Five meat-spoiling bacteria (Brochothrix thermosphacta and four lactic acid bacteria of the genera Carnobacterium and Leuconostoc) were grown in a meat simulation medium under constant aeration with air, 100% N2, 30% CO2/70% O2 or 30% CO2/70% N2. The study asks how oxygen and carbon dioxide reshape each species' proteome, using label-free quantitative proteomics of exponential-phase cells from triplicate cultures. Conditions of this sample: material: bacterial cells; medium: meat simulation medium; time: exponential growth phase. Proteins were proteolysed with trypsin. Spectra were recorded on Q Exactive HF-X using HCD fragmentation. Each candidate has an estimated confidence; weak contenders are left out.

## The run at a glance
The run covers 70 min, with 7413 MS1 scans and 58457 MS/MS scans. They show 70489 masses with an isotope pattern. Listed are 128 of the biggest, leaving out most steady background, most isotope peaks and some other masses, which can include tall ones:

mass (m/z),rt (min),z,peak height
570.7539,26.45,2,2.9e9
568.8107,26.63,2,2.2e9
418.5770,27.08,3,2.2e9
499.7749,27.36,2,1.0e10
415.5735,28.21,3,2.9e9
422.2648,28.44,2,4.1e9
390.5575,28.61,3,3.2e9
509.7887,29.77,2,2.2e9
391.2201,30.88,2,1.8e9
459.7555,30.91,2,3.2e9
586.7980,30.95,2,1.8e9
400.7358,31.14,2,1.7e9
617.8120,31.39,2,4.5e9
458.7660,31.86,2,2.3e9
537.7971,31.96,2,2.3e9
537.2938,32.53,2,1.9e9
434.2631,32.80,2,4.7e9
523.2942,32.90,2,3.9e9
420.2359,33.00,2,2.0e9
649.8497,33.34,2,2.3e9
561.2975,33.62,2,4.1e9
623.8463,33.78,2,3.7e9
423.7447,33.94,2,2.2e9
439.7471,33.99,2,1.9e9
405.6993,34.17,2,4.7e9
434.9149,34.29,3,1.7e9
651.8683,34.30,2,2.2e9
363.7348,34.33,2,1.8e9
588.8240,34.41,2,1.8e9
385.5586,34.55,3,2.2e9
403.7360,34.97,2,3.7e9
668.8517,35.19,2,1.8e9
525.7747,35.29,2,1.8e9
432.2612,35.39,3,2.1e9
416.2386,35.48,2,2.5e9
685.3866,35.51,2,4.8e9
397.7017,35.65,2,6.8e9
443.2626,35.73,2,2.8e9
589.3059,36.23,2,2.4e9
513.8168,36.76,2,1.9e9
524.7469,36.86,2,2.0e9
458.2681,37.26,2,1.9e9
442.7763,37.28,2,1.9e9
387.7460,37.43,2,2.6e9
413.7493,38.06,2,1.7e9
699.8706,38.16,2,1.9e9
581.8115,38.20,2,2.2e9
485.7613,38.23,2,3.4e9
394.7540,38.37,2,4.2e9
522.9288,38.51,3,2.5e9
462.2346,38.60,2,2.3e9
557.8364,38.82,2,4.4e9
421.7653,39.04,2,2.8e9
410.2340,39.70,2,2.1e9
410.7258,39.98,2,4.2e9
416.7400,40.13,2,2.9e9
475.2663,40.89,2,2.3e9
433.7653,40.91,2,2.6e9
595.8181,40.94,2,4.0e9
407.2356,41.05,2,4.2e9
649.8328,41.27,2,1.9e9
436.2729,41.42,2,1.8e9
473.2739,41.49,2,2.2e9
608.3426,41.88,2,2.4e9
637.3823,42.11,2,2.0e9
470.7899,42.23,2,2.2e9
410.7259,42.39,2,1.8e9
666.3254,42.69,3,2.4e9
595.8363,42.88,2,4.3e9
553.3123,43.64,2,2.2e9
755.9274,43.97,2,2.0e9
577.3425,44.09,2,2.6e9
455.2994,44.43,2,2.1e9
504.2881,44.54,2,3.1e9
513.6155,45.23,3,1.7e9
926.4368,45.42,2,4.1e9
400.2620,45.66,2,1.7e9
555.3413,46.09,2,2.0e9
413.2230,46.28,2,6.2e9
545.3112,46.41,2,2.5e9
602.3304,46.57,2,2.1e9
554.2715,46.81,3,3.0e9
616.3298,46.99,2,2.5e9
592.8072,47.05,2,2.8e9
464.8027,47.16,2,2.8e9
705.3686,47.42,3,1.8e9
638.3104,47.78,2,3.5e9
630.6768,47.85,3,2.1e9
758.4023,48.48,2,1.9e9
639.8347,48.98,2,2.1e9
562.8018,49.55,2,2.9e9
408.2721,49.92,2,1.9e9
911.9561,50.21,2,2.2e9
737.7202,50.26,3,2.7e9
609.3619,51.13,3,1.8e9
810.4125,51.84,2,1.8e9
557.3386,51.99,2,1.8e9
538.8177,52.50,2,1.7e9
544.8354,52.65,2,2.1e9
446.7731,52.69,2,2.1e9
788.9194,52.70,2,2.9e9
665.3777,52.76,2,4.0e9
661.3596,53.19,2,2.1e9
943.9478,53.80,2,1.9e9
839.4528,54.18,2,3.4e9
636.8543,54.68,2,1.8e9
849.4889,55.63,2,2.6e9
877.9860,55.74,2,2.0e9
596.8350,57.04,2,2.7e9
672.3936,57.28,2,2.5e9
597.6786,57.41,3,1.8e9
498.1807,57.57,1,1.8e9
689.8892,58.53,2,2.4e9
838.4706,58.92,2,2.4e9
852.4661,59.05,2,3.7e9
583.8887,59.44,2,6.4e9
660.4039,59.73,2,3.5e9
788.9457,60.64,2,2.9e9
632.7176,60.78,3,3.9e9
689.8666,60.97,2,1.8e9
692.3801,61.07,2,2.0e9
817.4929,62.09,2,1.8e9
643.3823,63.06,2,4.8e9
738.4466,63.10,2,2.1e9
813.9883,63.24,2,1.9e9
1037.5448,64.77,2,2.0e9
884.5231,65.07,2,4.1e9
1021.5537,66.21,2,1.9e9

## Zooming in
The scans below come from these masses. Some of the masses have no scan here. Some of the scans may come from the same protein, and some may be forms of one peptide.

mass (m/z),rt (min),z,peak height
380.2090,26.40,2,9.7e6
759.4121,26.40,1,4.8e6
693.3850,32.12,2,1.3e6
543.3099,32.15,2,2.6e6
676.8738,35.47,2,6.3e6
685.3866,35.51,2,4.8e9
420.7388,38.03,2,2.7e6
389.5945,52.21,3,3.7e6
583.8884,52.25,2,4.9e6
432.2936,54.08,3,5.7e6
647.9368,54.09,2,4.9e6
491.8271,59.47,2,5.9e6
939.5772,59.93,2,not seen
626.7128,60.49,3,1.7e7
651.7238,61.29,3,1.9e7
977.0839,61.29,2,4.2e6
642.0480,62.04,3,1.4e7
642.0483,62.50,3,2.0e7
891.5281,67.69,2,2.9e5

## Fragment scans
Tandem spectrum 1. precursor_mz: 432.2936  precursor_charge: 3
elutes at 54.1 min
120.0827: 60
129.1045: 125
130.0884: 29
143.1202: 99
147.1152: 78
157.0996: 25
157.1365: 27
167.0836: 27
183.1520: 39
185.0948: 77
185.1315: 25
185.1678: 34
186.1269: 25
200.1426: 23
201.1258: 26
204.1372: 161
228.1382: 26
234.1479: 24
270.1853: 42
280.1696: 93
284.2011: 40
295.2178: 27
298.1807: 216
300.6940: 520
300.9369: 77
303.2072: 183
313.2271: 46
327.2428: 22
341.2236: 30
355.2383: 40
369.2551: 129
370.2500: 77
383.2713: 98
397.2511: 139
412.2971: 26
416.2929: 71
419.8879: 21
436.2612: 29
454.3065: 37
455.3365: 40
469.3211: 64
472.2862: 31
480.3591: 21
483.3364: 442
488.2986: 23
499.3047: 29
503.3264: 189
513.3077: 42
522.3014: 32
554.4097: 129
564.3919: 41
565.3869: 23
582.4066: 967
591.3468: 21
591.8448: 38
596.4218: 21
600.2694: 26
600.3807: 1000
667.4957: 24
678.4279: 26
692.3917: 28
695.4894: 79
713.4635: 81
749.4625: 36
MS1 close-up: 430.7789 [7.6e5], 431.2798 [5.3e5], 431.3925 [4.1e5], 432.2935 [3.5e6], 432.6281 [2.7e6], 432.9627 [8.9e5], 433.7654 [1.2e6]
First choice: KAIGLVLPSLVGK
Reliability: 99%
Source protein: Glyceraldehyde-3-phosphate dehydrogenase (gap, A0A1D2K175)
Ion assignments: y_1 +K at 147.1152, y_2 +G at 204.1372, y_3 +V at 303.2072, y_4 +L at 416.2929, y_5 +S at 503.3264, y_6 +P at 600.3807, y_6++ at 300.6940, y_7 +L at 713.4635, b_2 +KA at 200.1426, b_3 +I at 313.2271, b_4 +G at 370.2500, b_5 +L at 483.3364, b_6 +V at 582.4066, b_7 +L at 695.4894, y_1-H2O at 129.1045, y_1-NH3 at 130.0884, y_2-H2O at 186.1269, y_9-H2O++ at 454.3065, b_3-H2O at 295.2178, b_6-H2O at 564.3919, a_6 at 554.4097, a_7 at 667.4957, internal VG at 157.0996, internal AI-CO at 157.1365, internal PS-H2O at 167.0836, internal PS at 185.0948, internal AI at 185.1315, internal SL at 201.1258, internal GLV at 270.1853, internal LPS-H2O at 280.1696, internal IGL at 284.2011, internal LPS at 298.1807, internal AIGL at 355.2383, internal IGLV at 383.2713, internal VLPS at 397.2511

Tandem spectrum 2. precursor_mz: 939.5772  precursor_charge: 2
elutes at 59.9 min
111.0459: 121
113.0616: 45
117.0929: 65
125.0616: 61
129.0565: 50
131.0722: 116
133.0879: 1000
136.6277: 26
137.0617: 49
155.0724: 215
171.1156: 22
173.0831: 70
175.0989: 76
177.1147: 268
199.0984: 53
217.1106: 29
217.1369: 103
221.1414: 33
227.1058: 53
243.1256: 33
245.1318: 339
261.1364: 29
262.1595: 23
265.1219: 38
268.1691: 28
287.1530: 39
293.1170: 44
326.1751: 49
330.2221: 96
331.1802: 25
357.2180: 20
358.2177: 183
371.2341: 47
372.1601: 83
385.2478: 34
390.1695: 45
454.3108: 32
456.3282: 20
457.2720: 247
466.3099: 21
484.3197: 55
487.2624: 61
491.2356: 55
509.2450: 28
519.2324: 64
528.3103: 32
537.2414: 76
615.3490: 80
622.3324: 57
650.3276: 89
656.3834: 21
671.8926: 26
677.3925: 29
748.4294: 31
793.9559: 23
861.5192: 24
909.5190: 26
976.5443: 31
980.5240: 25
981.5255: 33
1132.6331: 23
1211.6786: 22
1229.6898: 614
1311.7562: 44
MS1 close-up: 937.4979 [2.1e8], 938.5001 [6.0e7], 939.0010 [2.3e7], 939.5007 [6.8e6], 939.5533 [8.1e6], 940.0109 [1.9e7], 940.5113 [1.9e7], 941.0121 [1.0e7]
First choice: AIGLVLPSLVGKLDGAAQR
Reliability: 60%
Source protein: Glyceraldehyde-3-phosphate dehydrogenase (gap, A0A1D2K175), if the peptide is right
Ion assignments: y_13 at 1311.7562, y_13++ at 656.3834, b_5 at 454.3108

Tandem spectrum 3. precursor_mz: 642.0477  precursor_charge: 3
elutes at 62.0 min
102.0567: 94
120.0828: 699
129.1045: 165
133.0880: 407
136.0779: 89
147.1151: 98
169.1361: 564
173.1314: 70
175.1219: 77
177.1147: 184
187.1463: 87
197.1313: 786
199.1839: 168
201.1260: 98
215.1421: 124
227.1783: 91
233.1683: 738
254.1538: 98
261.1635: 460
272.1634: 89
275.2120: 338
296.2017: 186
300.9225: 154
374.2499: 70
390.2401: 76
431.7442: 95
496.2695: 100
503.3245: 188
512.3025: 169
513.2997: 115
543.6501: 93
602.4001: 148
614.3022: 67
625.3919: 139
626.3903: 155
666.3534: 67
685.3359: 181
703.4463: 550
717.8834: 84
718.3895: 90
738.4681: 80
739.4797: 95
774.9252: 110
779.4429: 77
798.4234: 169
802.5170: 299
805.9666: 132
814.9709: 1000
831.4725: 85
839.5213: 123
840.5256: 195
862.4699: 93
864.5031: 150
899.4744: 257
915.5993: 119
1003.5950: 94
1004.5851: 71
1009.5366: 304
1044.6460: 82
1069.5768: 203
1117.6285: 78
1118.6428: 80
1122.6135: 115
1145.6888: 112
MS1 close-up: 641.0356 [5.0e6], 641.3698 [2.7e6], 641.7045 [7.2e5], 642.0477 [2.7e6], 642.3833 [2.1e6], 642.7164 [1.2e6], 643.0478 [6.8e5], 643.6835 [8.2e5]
First choice: VPVPTGS[Formyl]LTELVTVLDKK
Reliability: 60%
Not ruled out: VPVPT[Formyl]GSLTELVTVLDKK, probability 25%
The doubt is over which residue is modified.
Source protein: Glyceraldehyde-3-phosphate dehydrogenase (gap, A0A1D2K175)
Ion assignments (first sequence): y_1 +K at 147.1151, y_2 +K at 275.2120, y_3 +D at 390.2401, y_4 +L at 503.3245, y_5 +V at 602.4001, y_6 +T at 703.4463, y_7 +V at 802.5170, y_8 +L at 915.5993, y_9 +E at 1044.6460, y_10 +T at 1145.6888, y_15++ at 814.9709, y_15+++ at 543.6501, y_16++ +V at 864.5031, b_2 +VP at 197.1313, b_3 +V at 296.2017, b_7 at 666.3534, b_8 +L at 779.4429, b_10 +TE at 1009.5366, b_11 +L at 1122.6135, y_1-H2O at 129.1045, y_15-H2O++ at 805.9666, b_9-H2O at 862.4699, a_2 at 169.1361, internal VT-CO at 173.1314, internal LT-CO at 187.1463, internal VT at 201.1260, internal LT at 215.1421, immonium E at 102.0567

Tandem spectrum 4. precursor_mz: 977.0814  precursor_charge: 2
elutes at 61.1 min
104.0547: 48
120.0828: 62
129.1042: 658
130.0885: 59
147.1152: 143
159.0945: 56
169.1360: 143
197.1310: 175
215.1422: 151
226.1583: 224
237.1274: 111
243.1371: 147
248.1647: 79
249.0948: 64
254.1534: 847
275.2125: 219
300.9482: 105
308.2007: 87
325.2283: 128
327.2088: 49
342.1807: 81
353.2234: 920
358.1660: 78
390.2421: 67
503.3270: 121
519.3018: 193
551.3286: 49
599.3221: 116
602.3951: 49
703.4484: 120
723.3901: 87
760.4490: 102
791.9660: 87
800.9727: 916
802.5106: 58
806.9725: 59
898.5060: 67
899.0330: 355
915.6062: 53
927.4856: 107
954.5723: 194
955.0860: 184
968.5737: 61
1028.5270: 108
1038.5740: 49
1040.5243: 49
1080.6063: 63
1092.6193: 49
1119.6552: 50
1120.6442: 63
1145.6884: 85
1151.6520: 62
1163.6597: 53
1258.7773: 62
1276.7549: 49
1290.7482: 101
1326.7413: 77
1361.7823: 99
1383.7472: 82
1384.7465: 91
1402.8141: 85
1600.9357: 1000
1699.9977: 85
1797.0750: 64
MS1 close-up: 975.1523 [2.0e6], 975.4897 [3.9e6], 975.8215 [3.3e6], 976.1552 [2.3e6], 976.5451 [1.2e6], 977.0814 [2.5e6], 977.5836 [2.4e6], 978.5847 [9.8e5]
First choice: [Carbamidomethyl]-VPVPTGSLTELVTVLDKK
Reliability: 85%
Source protein: Glyceraldehyde-3-phosphate dehydrogenase (gap, A0A1D2K175)
Ion assignments: y_1 +K at 147.1152, y_2 +K at 275.2125, y_3 +D at 390.2421, y_4 +L at 503.3270, y_5 +V at 602.3951, y_6 +T at 703.4484, y_7 +V at 802.5106, y_8 +L at 915.6062, y_10 +TE at 1145.6884, y_11 +L at 1258.7773, y_13 +GS at 1402.8141, y_15 +PT at 1600.9357, y_15++ at 800.9727, y_16 +V at 1699.9977, y_17 +P at 1797.0750, y_17++ at 899.0330, b_2 +[Carbamidomethyl]-VP at 254.1534, b_3 +V at 353.2234, b_5 +PT at 551.3286, b_10 at 1038.5740, b_11 +L at 1151.6520, y_1-NH3 at 130.0885, y_15-H2O++ at 791.9660, a_1 at 129.1042, a_2 at 226.1583, a_3 at 325.2283, precursor-NH3++ at 968.5737, internal PV-CO at 169.1360, internal PV at 197.1310, internal LT at 215.1422, internal EL at 243.1371

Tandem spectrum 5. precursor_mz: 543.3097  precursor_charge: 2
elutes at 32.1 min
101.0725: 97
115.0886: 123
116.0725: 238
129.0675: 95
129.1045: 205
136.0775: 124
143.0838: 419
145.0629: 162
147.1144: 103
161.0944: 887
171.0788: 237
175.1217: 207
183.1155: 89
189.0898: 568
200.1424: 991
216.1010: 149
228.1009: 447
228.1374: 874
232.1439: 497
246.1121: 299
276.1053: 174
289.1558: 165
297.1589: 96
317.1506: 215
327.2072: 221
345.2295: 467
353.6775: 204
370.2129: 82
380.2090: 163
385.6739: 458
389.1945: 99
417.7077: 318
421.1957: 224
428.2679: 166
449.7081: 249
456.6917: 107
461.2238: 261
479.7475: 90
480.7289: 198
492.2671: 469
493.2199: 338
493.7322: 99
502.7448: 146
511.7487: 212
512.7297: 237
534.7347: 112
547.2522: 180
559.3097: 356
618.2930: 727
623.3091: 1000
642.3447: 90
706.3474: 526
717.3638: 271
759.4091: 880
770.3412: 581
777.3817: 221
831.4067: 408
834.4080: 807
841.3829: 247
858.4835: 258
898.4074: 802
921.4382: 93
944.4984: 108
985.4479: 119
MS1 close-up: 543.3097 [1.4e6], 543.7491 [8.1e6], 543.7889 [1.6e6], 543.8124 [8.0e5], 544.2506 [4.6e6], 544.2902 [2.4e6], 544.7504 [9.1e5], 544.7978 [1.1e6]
First choice: NIVPNTTGAAK
Reliability: 40%
Source protein: Glyceraldehyde-3-phosphate dehydrogenase (gap, A0A1D2K175), if the peptide is right
Ion assignments: y_1 +K at 147.1144, y_8 at 759.4091, y_8++ at 380.2090, y_9 +V at 858.4835, b_2 +NI at 228.1374, b_3 +V at 327.2072, y_1-H2O at 129.1045, a_2 at 200.1424

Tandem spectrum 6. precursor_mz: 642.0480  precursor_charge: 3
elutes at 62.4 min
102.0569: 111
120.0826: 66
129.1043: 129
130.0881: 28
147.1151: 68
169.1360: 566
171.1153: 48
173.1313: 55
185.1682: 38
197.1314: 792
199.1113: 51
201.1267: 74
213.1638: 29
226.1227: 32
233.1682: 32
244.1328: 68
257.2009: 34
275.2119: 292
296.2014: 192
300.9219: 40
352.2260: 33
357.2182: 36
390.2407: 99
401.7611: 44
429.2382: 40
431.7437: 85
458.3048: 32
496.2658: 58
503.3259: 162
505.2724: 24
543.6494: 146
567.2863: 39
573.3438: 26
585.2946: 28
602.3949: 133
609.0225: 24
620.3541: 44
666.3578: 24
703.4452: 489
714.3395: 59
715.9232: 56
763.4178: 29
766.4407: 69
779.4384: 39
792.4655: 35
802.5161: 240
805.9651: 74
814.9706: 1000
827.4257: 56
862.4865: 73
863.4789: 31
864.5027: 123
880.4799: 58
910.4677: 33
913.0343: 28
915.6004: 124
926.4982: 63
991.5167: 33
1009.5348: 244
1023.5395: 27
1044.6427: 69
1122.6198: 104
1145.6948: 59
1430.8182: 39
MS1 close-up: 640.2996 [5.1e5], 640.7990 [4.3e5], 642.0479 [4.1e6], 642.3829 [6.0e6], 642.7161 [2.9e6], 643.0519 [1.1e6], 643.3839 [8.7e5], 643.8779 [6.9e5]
Compared with scan 4, this peptide measures about 29.03 Da lighter. Shared peaks include scan 4's y_2, y_3, y_4, y_5, y_6, y_7, y_8 and y_10. Shifted by that mass: that scan's b_10 to 1009.5348, b_11 to 1122.6198.
First choice: VPVPTGS[Formyl]LTELVTVLDKK
Reliability: 85%
Source protein: Glyceraldehyde-3-phosphate dehydrogenase (gap, A0A1D2K175)
Ion assignments: y_1 +K at 147.1151, y_2 +K at 275.2119, y_3 +D at 390.2407, y_4 +L at 503.3259, y_5 +V at 602.3949, y_6 +T at 703.4452, y_6++ at 352.2260, y_7 +V at 802.5161, y_7++ at 401.7611, y_8 +L at 915.6004, y_8++ at 458.3048, y_9 +E at 1044.6427, y_10 +T at 1145.6948, y_13 +GS[Formyl]L at 1430.8182, y_13++ at 715.9232, y_14++ +T at 766.4407, y_15++ +P at 814.9706, y_15+++ at 543.6494, y_16++ +V at 864.5027, y_17++ +P at 913.0343, y_17+++ at 609.0225, b_2 +VP at 197.1314, b_3 +V at 296.2014, b_7 at 666.3578, b_8 +L at 779.4384, b_10 +TE at 1009.5348, b_11 +L at 1122.6198, y_1-H2O at 129.1043, y_1-NH3 at 130.0881, y_2-H2O at 257.2009, y_15-H2O++ at 805.9651, b_9-H2O at 862.4865, b_10-H2O at 991.5167, a_2 at 169.1360, internal PT-CO at 171.1153, internal VT-CO at 173.1313, internal LV-CO at 185.1682, internal PT at 199.1113, internal VT at 201.1267, internal LV at 213.1638, internal DK at 244.1328, internal LDK at 357.2182, internal TVLD at 429.2382, internal PVPTGS[Formyl] at 567.2863, internal PTGS[Formyl]LT at 585.2946, immonium E at 102.0569

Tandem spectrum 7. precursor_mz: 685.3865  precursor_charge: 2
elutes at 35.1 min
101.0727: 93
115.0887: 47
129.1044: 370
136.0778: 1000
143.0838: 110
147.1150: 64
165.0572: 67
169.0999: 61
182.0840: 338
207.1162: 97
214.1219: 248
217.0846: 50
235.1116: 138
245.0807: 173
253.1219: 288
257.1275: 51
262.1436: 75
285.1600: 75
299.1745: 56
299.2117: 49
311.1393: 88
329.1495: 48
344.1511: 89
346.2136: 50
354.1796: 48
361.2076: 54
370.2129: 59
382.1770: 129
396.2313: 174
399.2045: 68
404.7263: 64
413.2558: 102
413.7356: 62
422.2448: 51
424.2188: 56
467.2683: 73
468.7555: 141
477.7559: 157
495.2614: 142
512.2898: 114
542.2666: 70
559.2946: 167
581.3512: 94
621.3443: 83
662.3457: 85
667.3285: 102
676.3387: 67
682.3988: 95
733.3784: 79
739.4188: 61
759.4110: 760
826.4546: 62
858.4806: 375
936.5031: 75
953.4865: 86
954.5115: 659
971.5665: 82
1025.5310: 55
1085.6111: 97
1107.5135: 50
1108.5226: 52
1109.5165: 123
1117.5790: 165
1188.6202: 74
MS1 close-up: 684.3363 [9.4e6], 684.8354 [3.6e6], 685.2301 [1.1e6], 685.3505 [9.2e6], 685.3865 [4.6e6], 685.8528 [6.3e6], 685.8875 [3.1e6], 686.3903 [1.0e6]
First choice: AAAANIVPNTTGAAK
Reliability: 99%
Source protein: Glyceraldehyde-3-phosphate dehydrogenase (gap, A0A1D2K175)
Ion assignments: y_1 +K at 147.1150, y_4 +GAA at 346.2136, y_8 at 759.4110, y_9 +V at 858.4806, y_10 +I at 971.5665, y_11 +N at 1085.6111, b_2 +AA at 143.0838, b_3 +A at 214.1219, b_4 +A at 285.1600, b_5 +N at 399.2045, b_6 +I at 512.2898, y_1-H2O at 129.1044, b_5-NH3 at 382.1770, b_6-NH3 at 495.2614, a_2 at 115.0887, internal AAN at 257.1275, internal ANI at 299.1745, internal AANI at 370.2129, internal PNTTGA at 542.2666

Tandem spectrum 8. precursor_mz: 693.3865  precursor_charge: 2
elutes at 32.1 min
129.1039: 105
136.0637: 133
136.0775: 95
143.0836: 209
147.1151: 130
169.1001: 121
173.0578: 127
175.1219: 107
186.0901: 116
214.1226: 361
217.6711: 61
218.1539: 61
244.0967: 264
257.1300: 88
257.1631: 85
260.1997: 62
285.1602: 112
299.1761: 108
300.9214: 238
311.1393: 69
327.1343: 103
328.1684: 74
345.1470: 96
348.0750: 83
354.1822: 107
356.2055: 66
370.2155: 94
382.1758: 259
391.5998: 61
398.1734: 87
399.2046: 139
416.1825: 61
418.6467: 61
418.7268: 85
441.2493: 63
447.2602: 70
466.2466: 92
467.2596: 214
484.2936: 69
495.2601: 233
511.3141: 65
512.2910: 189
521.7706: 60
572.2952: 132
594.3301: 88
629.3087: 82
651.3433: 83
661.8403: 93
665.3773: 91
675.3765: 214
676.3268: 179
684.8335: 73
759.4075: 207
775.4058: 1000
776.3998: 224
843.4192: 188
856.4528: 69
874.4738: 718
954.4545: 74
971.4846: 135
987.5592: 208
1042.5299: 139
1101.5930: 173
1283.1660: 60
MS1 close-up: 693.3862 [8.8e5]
Compared with scan 7, this peptide measures about 16.00 Da heavier. The peaks in common include scan 7's b_2, b_3, b_4, b_5, b_6 and y_1. Moved by the same mass: that scan's y_8 to 775.4058, y_9 to 874.4738, y_10 to 987.5592, y_11 to 1101.5930.
First choice: AAAANIVP[Oxidation]NTTGAAK
Reliability: 70%
Source protein: Glyceraldehyde-3-phosphate dehydrogenase (gap, A0A1D2K175), if the peptide is right
Ion assignments: y_1 +K at 147.1151, y_2 +A at 218.1539, y_5 +TGA at 447.2602, y_8 +P[Oxidation]NT at 775.4058, y_9 +V at 874.4738, y_10 +I at 987.5592, y_11 +N at 1101.5930, b_2 +AA at 143.0836, b_3 +A at 214.1226, b_4 +A at 285.1602, b_5 +N at 399.2046, b_6 +I at 512.2910, y_1-H2O at 129.1039, b_5-NH3 at 382.1758, b_6-NH3 at 495.2601, b_7-NH3 at 594.3301, a_4 at 257.1631, a_6 at 484.2936, internal AN at 186.0901, internal AAN at 257.1300, internal ANI at 299.1761, internal AAAN at 328.1684, internal AANI at 370.2155

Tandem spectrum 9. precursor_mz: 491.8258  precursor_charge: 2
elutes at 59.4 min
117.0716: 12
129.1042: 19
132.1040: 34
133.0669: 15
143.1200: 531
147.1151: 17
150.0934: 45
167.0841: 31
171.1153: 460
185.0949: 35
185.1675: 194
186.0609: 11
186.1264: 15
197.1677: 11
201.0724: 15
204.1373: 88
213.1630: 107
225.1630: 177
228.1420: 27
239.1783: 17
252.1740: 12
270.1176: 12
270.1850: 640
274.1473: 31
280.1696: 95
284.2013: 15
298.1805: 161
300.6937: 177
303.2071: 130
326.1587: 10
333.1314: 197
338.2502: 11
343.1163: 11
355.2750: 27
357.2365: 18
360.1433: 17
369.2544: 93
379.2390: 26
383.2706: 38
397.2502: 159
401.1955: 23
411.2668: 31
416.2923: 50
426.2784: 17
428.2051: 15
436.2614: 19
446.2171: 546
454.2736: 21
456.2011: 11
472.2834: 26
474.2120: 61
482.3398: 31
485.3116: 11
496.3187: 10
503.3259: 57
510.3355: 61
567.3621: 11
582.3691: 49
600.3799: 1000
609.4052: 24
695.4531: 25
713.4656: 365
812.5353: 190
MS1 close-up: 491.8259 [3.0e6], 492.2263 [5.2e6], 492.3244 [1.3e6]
Relative to scan 1, the neutral mass is about 312.22 Da lighter. The peaks in common include scan 1's y_1, y_2, y_3, y_4, y_5, y_6, y_6++ and y_7. Moved by the same mass: that scan's b_5 to 171.1153 (b_2 here), b_6 to 270.1850 (b_3 here), b_7 to 383.2706 (b_4 here).
First choice: GLVLPSLVGK
Reliability: 99%
Source protein: Glyceraldehyde-3-phosphate dehydrogenase (gap, A0A1D2K175)
Ion assignments: y_1 +K at 147.1151, y_2 +G at 204.1373, y_3 +V at 303.2071, y_4 +L at 416.2923, y_5 +S at 503.3259, y_6 +P at 600.3799, y_6++ at 300.6937, y_7 +L at 713.4656, y_7++ at 357.2365, y_8 +V at 812.5353, b_2 +GL at 171.1153, b_3 +V at 270.1850, b_4 +L at 383.2706, b_6 +PS at 567.3621, y_1-H2O at 129.1042, y_2-H2O at 186.1264, y_5-H2O at 485.3116, y_6-H2O at 582.3691, y_7-H2O at 695.4531, b_3-H2O at 252.1740, a_2 at 143.1200, a_4 at 355.2750, internal PS-H2O at 167.0841, internal PS at 185.0949, internal LV-CO at 185.1675, internal LV at 213.1630, internal LPS-H2O at 280.1696, internal LPS at 298.1805, internal VLPS at 397.2502, internal LPSL at 411.2668, internal PSLVG at 454.2736

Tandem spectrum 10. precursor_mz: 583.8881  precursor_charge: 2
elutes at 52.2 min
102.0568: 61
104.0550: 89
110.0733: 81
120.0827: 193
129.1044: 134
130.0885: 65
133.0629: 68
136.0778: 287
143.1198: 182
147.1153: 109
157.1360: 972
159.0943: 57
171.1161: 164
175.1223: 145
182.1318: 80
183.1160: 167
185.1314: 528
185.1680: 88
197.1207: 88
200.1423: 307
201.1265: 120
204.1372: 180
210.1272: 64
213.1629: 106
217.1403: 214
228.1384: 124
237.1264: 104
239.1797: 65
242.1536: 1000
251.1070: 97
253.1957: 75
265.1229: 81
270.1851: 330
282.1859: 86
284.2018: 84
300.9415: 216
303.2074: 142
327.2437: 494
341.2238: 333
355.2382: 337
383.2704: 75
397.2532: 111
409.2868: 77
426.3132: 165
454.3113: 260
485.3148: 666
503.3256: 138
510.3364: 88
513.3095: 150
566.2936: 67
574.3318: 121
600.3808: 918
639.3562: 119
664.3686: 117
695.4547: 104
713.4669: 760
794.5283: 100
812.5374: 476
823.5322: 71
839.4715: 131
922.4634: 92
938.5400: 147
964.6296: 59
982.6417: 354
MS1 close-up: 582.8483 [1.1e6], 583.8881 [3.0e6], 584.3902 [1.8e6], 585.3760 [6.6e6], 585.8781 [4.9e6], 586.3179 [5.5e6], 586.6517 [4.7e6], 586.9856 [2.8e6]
Relative to scan 1, this peptide measures about 128.10 Da lighter. The peaks in common include that scan's y_1, y_2, y_3, y_5, y_6 and y_7. Moved by the same mass: scan 1's b_3 to 185.1314 (b_2 here), b_4 to 242.1536 (b_3 here), b_5 to 355.2382 (b_4 here), b_6 to 454.3113 (b_5 here).
First choice: AIGLVLPSLVGK
Reliability: 99%
Source protein: Glyceraldehyde-3-phosphate dehydrogenase (gap, A0A1D2K175)
Ion assignments: y_1 +K at 147.1153, y_2 +G at 204.1372, y_3 +V at 303.2074, y_5 +SL at 503.3256, y_6 +P at 600.3808, y_7 +L at 713.4669, y_8 +V at 812.5374, y_10 +GL at 982.6417, b_2 +AI at 185.1314, b_3 +G at 242.1536, b_4 +L at 355.2382, b_5 +V at 454.3113, y_1-H2O at 129.1044, y_1-NH3 at 130.0885, y_5-H2O at 485.3148, y_7-H2O at 695.4547, y_8-H2O at 794.5283, y_10-H2O at 964.6296, a_2 at 157.1360, a_4 at 327.2437, a_5 at 426.3132, internal IG-CO at 143.1198, internal IG at 171.1161, internal SL-H2O at 183.1160, internal LV-CO at 185.1680, internal SL at 201.1265, internal LV at 213.1629, internal GLV at 270.1851, internal IGL at 284.2018, internal IGLV at 383.2704, internal VLPS at 397.2532

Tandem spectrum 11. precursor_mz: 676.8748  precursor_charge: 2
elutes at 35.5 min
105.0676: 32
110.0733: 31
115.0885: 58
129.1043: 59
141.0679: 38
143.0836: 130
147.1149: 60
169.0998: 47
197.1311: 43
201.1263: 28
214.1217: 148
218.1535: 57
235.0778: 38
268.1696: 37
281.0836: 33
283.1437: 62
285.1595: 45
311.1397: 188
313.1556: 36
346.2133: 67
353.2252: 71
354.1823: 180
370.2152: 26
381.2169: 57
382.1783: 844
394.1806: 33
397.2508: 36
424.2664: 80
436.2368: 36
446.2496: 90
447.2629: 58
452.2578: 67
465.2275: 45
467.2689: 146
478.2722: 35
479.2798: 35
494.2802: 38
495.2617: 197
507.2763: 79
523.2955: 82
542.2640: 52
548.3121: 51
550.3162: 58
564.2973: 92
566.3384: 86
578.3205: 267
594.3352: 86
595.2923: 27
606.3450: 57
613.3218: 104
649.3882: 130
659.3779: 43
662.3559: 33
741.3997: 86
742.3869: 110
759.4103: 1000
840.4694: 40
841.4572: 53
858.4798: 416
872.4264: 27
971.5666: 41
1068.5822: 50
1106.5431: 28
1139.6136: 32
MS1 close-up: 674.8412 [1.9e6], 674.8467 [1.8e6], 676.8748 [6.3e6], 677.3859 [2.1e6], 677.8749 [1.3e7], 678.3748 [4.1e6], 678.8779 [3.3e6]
Compared with scan 7, the neutral mass is about 17.02 Da lighter. The peaks in common include that scan's b_2, b_3, b_4, y_1, y_4, y_8, y_9 and y_10. Shifted by that mass: that scan's b_5 to 382.1783, b_6 to 495.2617, y_11 to 1068.5822.
First choice: AAAAN[Ammonia-loss]IVPNTTGAAK
Reliability: 90%
Source protein: Glyceraldehyde-3-phosphate dehydrogenase (gap, A0A1D2K175)
Ion assignments: y_1 +K at 147.1149, y_2 +A at 218.1535, y_4 +GA at 346.2133, y_5 +T at 447.2629, y_6 +T at 548.3121, y_7 +N at 662.3559, y_8 +P at 759.4103, y_9 +V at 858.4798, y_10 +I at 971.5666, y_11 +N[Ammonia-loss] at 1068.5822, y_12 +A at 1139.6136, b_2 +AA at 143.0836, b_3 +A at 214.1217, b_4 +A at 285.1595, b_5 +N[Ammonia-loss] at 382.1783, b_6 +I at 495.2617, b_7 +V at 594.3352, y_1-H2O at 129.1043, y_2-NH3 at 201.1263, y_8-H2O at 741.3997, y_8-NH3 at 742.3869, y_9-H2O at 840.4694, y_9-NH3 at 841.4572, a_2 at 115.0885, a_5 at 354.1823, a_6 at 467.2689, a_7 at 566.3384, internal VP at 197.1311, internal AAAN[Ammonia-loss] at 311.1397, internal PNT at 313.1556, internal AN[Ammonia-loss]IV at 381.2169, internal PNTTGA at 542.2640

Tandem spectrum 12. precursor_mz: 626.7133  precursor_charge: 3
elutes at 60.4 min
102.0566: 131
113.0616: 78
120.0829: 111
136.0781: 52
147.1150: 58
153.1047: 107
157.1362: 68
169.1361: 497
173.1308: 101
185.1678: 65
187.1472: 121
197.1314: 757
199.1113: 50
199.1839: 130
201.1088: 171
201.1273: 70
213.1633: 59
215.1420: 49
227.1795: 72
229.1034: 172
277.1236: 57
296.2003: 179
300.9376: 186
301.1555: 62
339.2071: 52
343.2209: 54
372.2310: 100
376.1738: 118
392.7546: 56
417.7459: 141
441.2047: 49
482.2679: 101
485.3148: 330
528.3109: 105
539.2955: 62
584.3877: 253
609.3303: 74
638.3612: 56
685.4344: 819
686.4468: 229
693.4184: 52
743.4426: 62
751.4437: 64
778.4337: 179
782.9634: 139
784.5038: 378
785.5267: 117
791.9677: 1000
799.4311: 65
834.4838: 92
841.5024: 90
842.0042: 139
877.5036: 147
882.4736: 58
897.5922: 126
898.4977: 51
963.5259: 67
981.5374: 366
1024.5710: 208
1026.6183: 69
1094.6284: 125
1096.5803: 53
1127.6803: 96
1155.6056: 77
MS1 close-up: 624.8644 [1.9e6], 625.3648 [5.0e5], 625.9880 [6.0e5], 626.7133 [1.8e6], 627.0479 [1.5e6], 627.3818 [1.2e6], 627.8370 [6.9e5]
Compared with scan 6, the neutral mass is about 46.00 Da lighter. The peaks in common include scan 6's b_2, b_3 and y_1. Shifted by that mass, divided by the ion's charge: that scan's y_14++ to 743.4426, y_15++ to 791.9677, y_15+++ to 528.3109, y_16++ to 841.5024.
First choice: VPVPTGSLTELVTVLD[Dehydrated]KK
Reliability: 80%
Source protein: Glyceraldehyde-3-phosphate dehydrogenase (gap, A0A1D2K175), if the peptide is right
Ion assignments: y_1 +K at 147.1150, y_3 +D[Dehydrated]K at 372.2310, y_4 +L at 485.3148, y_5 +V at 584.3877, y_6 +T at 685.4344, y_6++ at 343.2209, y_7 +V at 784.5038, y_7++ at 392.7546, y_8 +L at 897.5922, y_10 +TE at 1127.6803, y_14++ at 743.4426, y_15++ +P at 791.9677, y_15+++ at 528.3109, y_16++ +V at 841.5024, b_2 +VP at 197.1314, b_3 +V at 296.2003, b_7 at 638.3612, b_8 +L at 751.4437, b_10 +TE at 981.5374, b_11 +L at 1094.6284, y_15-H2O++ at 782.9634, b_9-H2O at 834.4838, b_10-H2O at 963.5259, a_2 at 169.1361, internal SL-CO at 173.1308, internal LV-CO at 185.1678, internal LT-CO at 187.1472, internal PT at 199.1113, internal SL at 201.1273, internal LV at 213.1633, internal LT at 215.1420, internal LD[Dehydrated]K at 339.2071, immonium E at 102.0566, y_16++ 13C at 842.0042

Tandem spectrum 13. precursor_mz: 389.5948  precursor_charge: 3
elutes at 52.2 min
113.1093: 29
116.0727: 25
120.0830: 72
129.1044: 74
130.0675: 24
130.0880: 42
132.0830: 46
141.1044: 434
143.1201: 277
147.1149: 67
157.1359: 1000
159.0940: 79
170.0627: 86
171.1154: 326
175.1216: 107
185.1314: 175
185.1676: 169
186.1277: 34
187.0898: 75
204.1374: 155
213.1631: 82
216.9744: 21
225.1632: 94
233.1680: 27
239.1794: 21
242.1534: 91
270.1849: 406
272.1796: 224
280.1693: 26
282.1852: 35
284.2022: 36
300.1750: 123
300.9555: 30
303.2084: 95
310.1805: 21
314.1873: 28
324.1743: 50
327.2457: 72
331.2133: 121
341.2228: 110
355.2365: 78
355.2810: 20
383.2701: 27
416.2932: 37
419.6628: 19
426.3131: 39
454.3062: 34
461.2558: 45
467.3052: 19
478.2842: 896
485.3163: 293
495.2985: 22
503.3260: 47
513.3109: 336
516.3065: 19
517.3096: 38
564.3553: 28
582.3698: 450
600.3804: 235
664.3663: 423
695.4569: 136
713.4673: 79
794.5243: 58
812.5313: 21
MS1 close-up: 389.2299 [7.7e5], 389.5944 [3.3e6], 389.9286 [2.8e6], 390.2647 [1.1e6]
Same neutral mass as scan 10, at another charge and at about the same time. Recurring here: that scan's b_5, y_1, y_2, y_3, y_5, y_6, y_7 and y_8.
First choice: AIGLVLPSLVGK
Reliability: 99%
Source protein: Glyceraldehyde-3-phosphate dehydrogenase (gap, A0A1D2K175)
Ion assignments: y_1 +K at 147.1149, y_2 +G at 204.1374, y_3 +V at 303.2084, y_4 +L at 416.2932, y_5 +S at 503.3260, y_6 +P at 600.3804, y_7 +L at 713.4673, y_8 +V at 812.5313, b_2 +AI at 185.1314, b_3 +G at 242.1534, b_4 +L at 355.2365, b_5 +V at 454.3062, y_1-H2O at 129.1044, y_1-NH3 at 130.0880, y_2-H2O at 186.1277, y_5-H2O at 485.3163, y_6-H2O at 582.3698, y_7-H2O at 695.4569, y_8-H2O at 794.5243, a_2 at 157.1359, a_4 at 327.2457, a_5 at 426.3131, internal GLV at 270.1849, internal IGL at 284.2022, internal IGLV at 383.2701

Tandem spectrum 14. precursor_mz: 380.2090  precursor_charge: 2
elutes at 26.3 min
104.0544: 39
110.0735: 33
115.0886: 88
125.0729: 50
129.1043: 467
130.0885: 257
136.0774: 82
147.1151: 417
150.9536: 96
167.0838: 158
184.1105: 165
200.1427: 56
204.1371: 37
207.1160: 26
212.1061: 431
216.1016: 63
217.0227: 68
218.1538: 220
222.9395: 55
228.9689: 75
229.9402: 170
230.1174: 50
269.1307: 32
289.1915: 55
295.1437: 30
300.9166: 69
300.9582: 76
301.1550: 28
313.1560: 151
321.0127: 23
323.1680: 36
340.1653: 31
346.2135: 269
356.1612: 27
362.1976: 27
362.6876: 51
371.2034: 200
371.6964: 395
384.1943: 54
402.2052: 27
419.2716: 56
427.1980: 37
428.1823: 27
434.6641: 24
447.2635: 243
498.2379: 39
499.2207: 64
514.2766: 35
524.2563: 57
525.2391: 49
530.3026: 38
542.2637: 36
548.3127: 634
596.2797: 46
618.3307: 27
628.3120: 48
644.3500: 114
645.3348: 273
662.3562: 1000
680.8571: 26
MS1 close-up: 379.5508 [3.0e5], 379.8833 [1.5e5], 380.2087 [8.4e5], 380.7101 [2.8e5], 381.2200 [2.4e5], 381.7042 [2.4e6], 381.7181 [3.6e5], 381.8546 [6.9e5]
Against scan 11, this peptide measures about 593.33 Da lighter. The peaks in common include scan 11's y_1, y_2, y_4, y_5, y_6 and y_7.
First choice: PNTTGAAK
Reliability: 99%
Source protein: Glyceraldehyde-3-phosphate dehydrogenase (gap, A0A1D2K175)
Ion assignments: y_1 +K at 147.1151, y_2 +A at 218.1538, y_3 +A at 289.1915, y_4 +G at 346.2135, y_5 +T at 447.2635, y_6 +T at 548.3127, y_7 +N at 662.3562, b_2 +PN at 212.1061, b_3 +T at 313.1560, b_6 +TGA at 542.2637, y_1-H2O at 129.1043, y_1-NH3 at 130.0885, y_2-H2O at 200.1427, y_6-H2O at 530.3026, y_7-H2O at 644.3500, y_7-NH3 at 645.3348, y_7-NH3++ at 323.1680, b_3-H2O at 295.1437, b_6-H2O at 524.2563, b_6-NH3 at 525.2391, b_7-NH3 at 596.2797, a_2 at 184.1105, precursor-H2O++ at 371.2034, precursor-NH3++ at 371.6964, internal NT at 216.1016, internal TGA at 230.1174, internal TGAA at 301.1550

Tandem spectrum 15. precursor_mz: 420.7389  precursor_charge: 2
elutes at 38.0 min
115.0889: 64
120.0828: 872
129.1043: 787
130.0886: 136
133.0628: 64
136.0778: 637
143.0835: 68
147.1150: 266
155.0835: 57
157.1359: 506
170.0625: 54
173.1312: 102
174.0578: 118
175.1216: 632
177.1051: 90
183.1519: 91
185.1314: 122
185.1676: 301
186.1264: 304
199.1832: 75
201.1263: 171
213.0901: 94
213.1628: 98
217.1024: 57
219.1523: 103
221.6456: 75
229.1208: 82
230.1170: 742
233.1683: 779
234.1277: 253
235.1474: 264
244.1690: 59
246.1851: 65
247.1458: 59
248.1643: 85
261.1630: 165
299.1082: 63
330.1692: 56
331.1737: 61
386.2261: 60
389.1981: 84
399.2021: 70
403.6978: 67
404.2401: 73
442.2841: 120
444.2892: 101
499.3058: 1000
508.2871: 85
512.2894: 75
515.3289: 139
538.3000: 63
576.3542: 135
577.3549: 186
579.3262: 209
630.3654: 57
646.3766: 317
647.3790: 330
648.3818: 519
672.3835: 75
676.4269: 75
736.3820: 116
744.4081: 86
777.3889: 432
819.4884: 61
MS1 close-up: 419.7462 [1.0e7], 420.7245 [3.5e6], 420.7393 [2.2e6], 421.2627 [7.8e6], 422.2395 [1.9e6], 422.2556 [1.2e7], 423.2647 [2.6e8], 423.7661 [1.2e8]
Against scan 7, the neutral mass is about 529.30 Da lighter. Recurring here: scan 7's b_2, b_5 and b_6. Moved by the same mass: scan 7's y_8 to 230.1170 (y_2 here).
First choice: AAAANIVPN
Reliability: 75%
Source protein: Glyceraldehyde-3-phosphate dehydrogenase (gap, A0A1D2K175), if the peptide is right
Ion assignments: y_1 +N at 133.0628, y_2 +P at 230.1170, b_2 +AA at 143.0835, b_5 +AAN at 399.2021, b_6 +I at 512.2894, y_2-NH3 at 213.0901, a_2 at 115.0889, a_3 at 186.1264

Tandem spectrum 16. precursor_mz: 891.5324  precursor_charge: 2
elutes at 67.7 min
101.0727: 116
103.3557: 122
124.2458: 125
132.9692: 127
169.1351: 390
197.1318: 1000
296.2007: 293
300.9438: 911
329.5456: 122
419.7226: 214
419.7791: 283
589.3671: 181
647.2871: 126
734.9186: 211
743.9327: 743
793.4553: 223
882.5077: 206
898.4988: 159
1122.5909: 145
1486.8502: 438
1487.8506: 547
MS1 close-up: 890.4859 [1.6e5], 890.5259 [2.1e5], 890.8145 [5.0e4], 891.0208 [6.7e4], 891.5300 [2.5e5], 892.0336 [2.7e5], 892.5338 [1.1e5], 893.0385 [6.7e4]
First choice: not identified

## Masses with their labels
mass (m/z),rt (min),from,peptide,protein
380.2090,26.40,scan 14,PNTTGAAK,gap
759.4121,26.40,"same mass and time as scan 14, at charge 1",PNTTGAAK,gap
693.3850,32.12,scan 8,AAAANIVP[Oxidation]NTTGAAK (uncertain),"gap, if the peptide is right"
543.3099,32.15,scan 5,NIVPNTTGAAK (only a guess),"gap, if the peptide is right"
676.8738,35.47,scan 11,AAAAN[Ammonia-loss]IVPNTTGAAK,gap
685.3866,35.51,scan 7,AAAANIVPNTTGAAK,gap
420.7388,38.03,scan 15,AAAANIVPN (uncertain),"gap, if the peptide is right"
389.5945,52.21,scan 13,AIGLVLPSLVGK,gap
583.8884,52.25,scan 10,AIGLVLPSLVGK,gap
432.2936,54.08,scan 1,KAIGLVLPSLVGK,gap
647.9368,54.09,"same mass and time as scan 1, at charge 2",KAIGLVLPSLVGK,gap
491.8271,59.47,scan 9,GLVLPSLVGK,gap
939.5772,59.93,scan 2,AIGLVLPSLVGKLDGAAQR (uncertain),"gap, if the peptide is right"
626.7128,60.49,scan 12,VPVPTGSLTELVTVLD[Dehydrated]KK (uncertain),"gap, if the peptide is right"
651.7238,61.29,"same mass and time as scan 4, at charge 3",[Carbamidomethyl]-VPVPTGSLTELVTVLDKK,gap
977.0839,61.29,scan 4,[Carbamidomethyl]-VPVPTGSLTELVTVLDKK,gap
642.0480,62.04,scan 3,VPVPTGS[Formyl]LTELVTVLDKK (site uncertain),gap
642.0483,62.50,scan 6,VPVPTGS[Formyl]LTELVTVLDKK,gap
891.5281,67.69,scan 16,not assigned,-

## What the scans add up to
- Scans 1, 3, 4, 6, 7, 9, 10, 11, 13 and 14: 6 peptides of Glyceraldehyde-3-phosphate dehydrogenase (gap, A0A1D2K175). These scans cover residues 201-227 and 235-252 of its 338 residues. Scans 2, 5, 8, 12 and 15 may belong here too.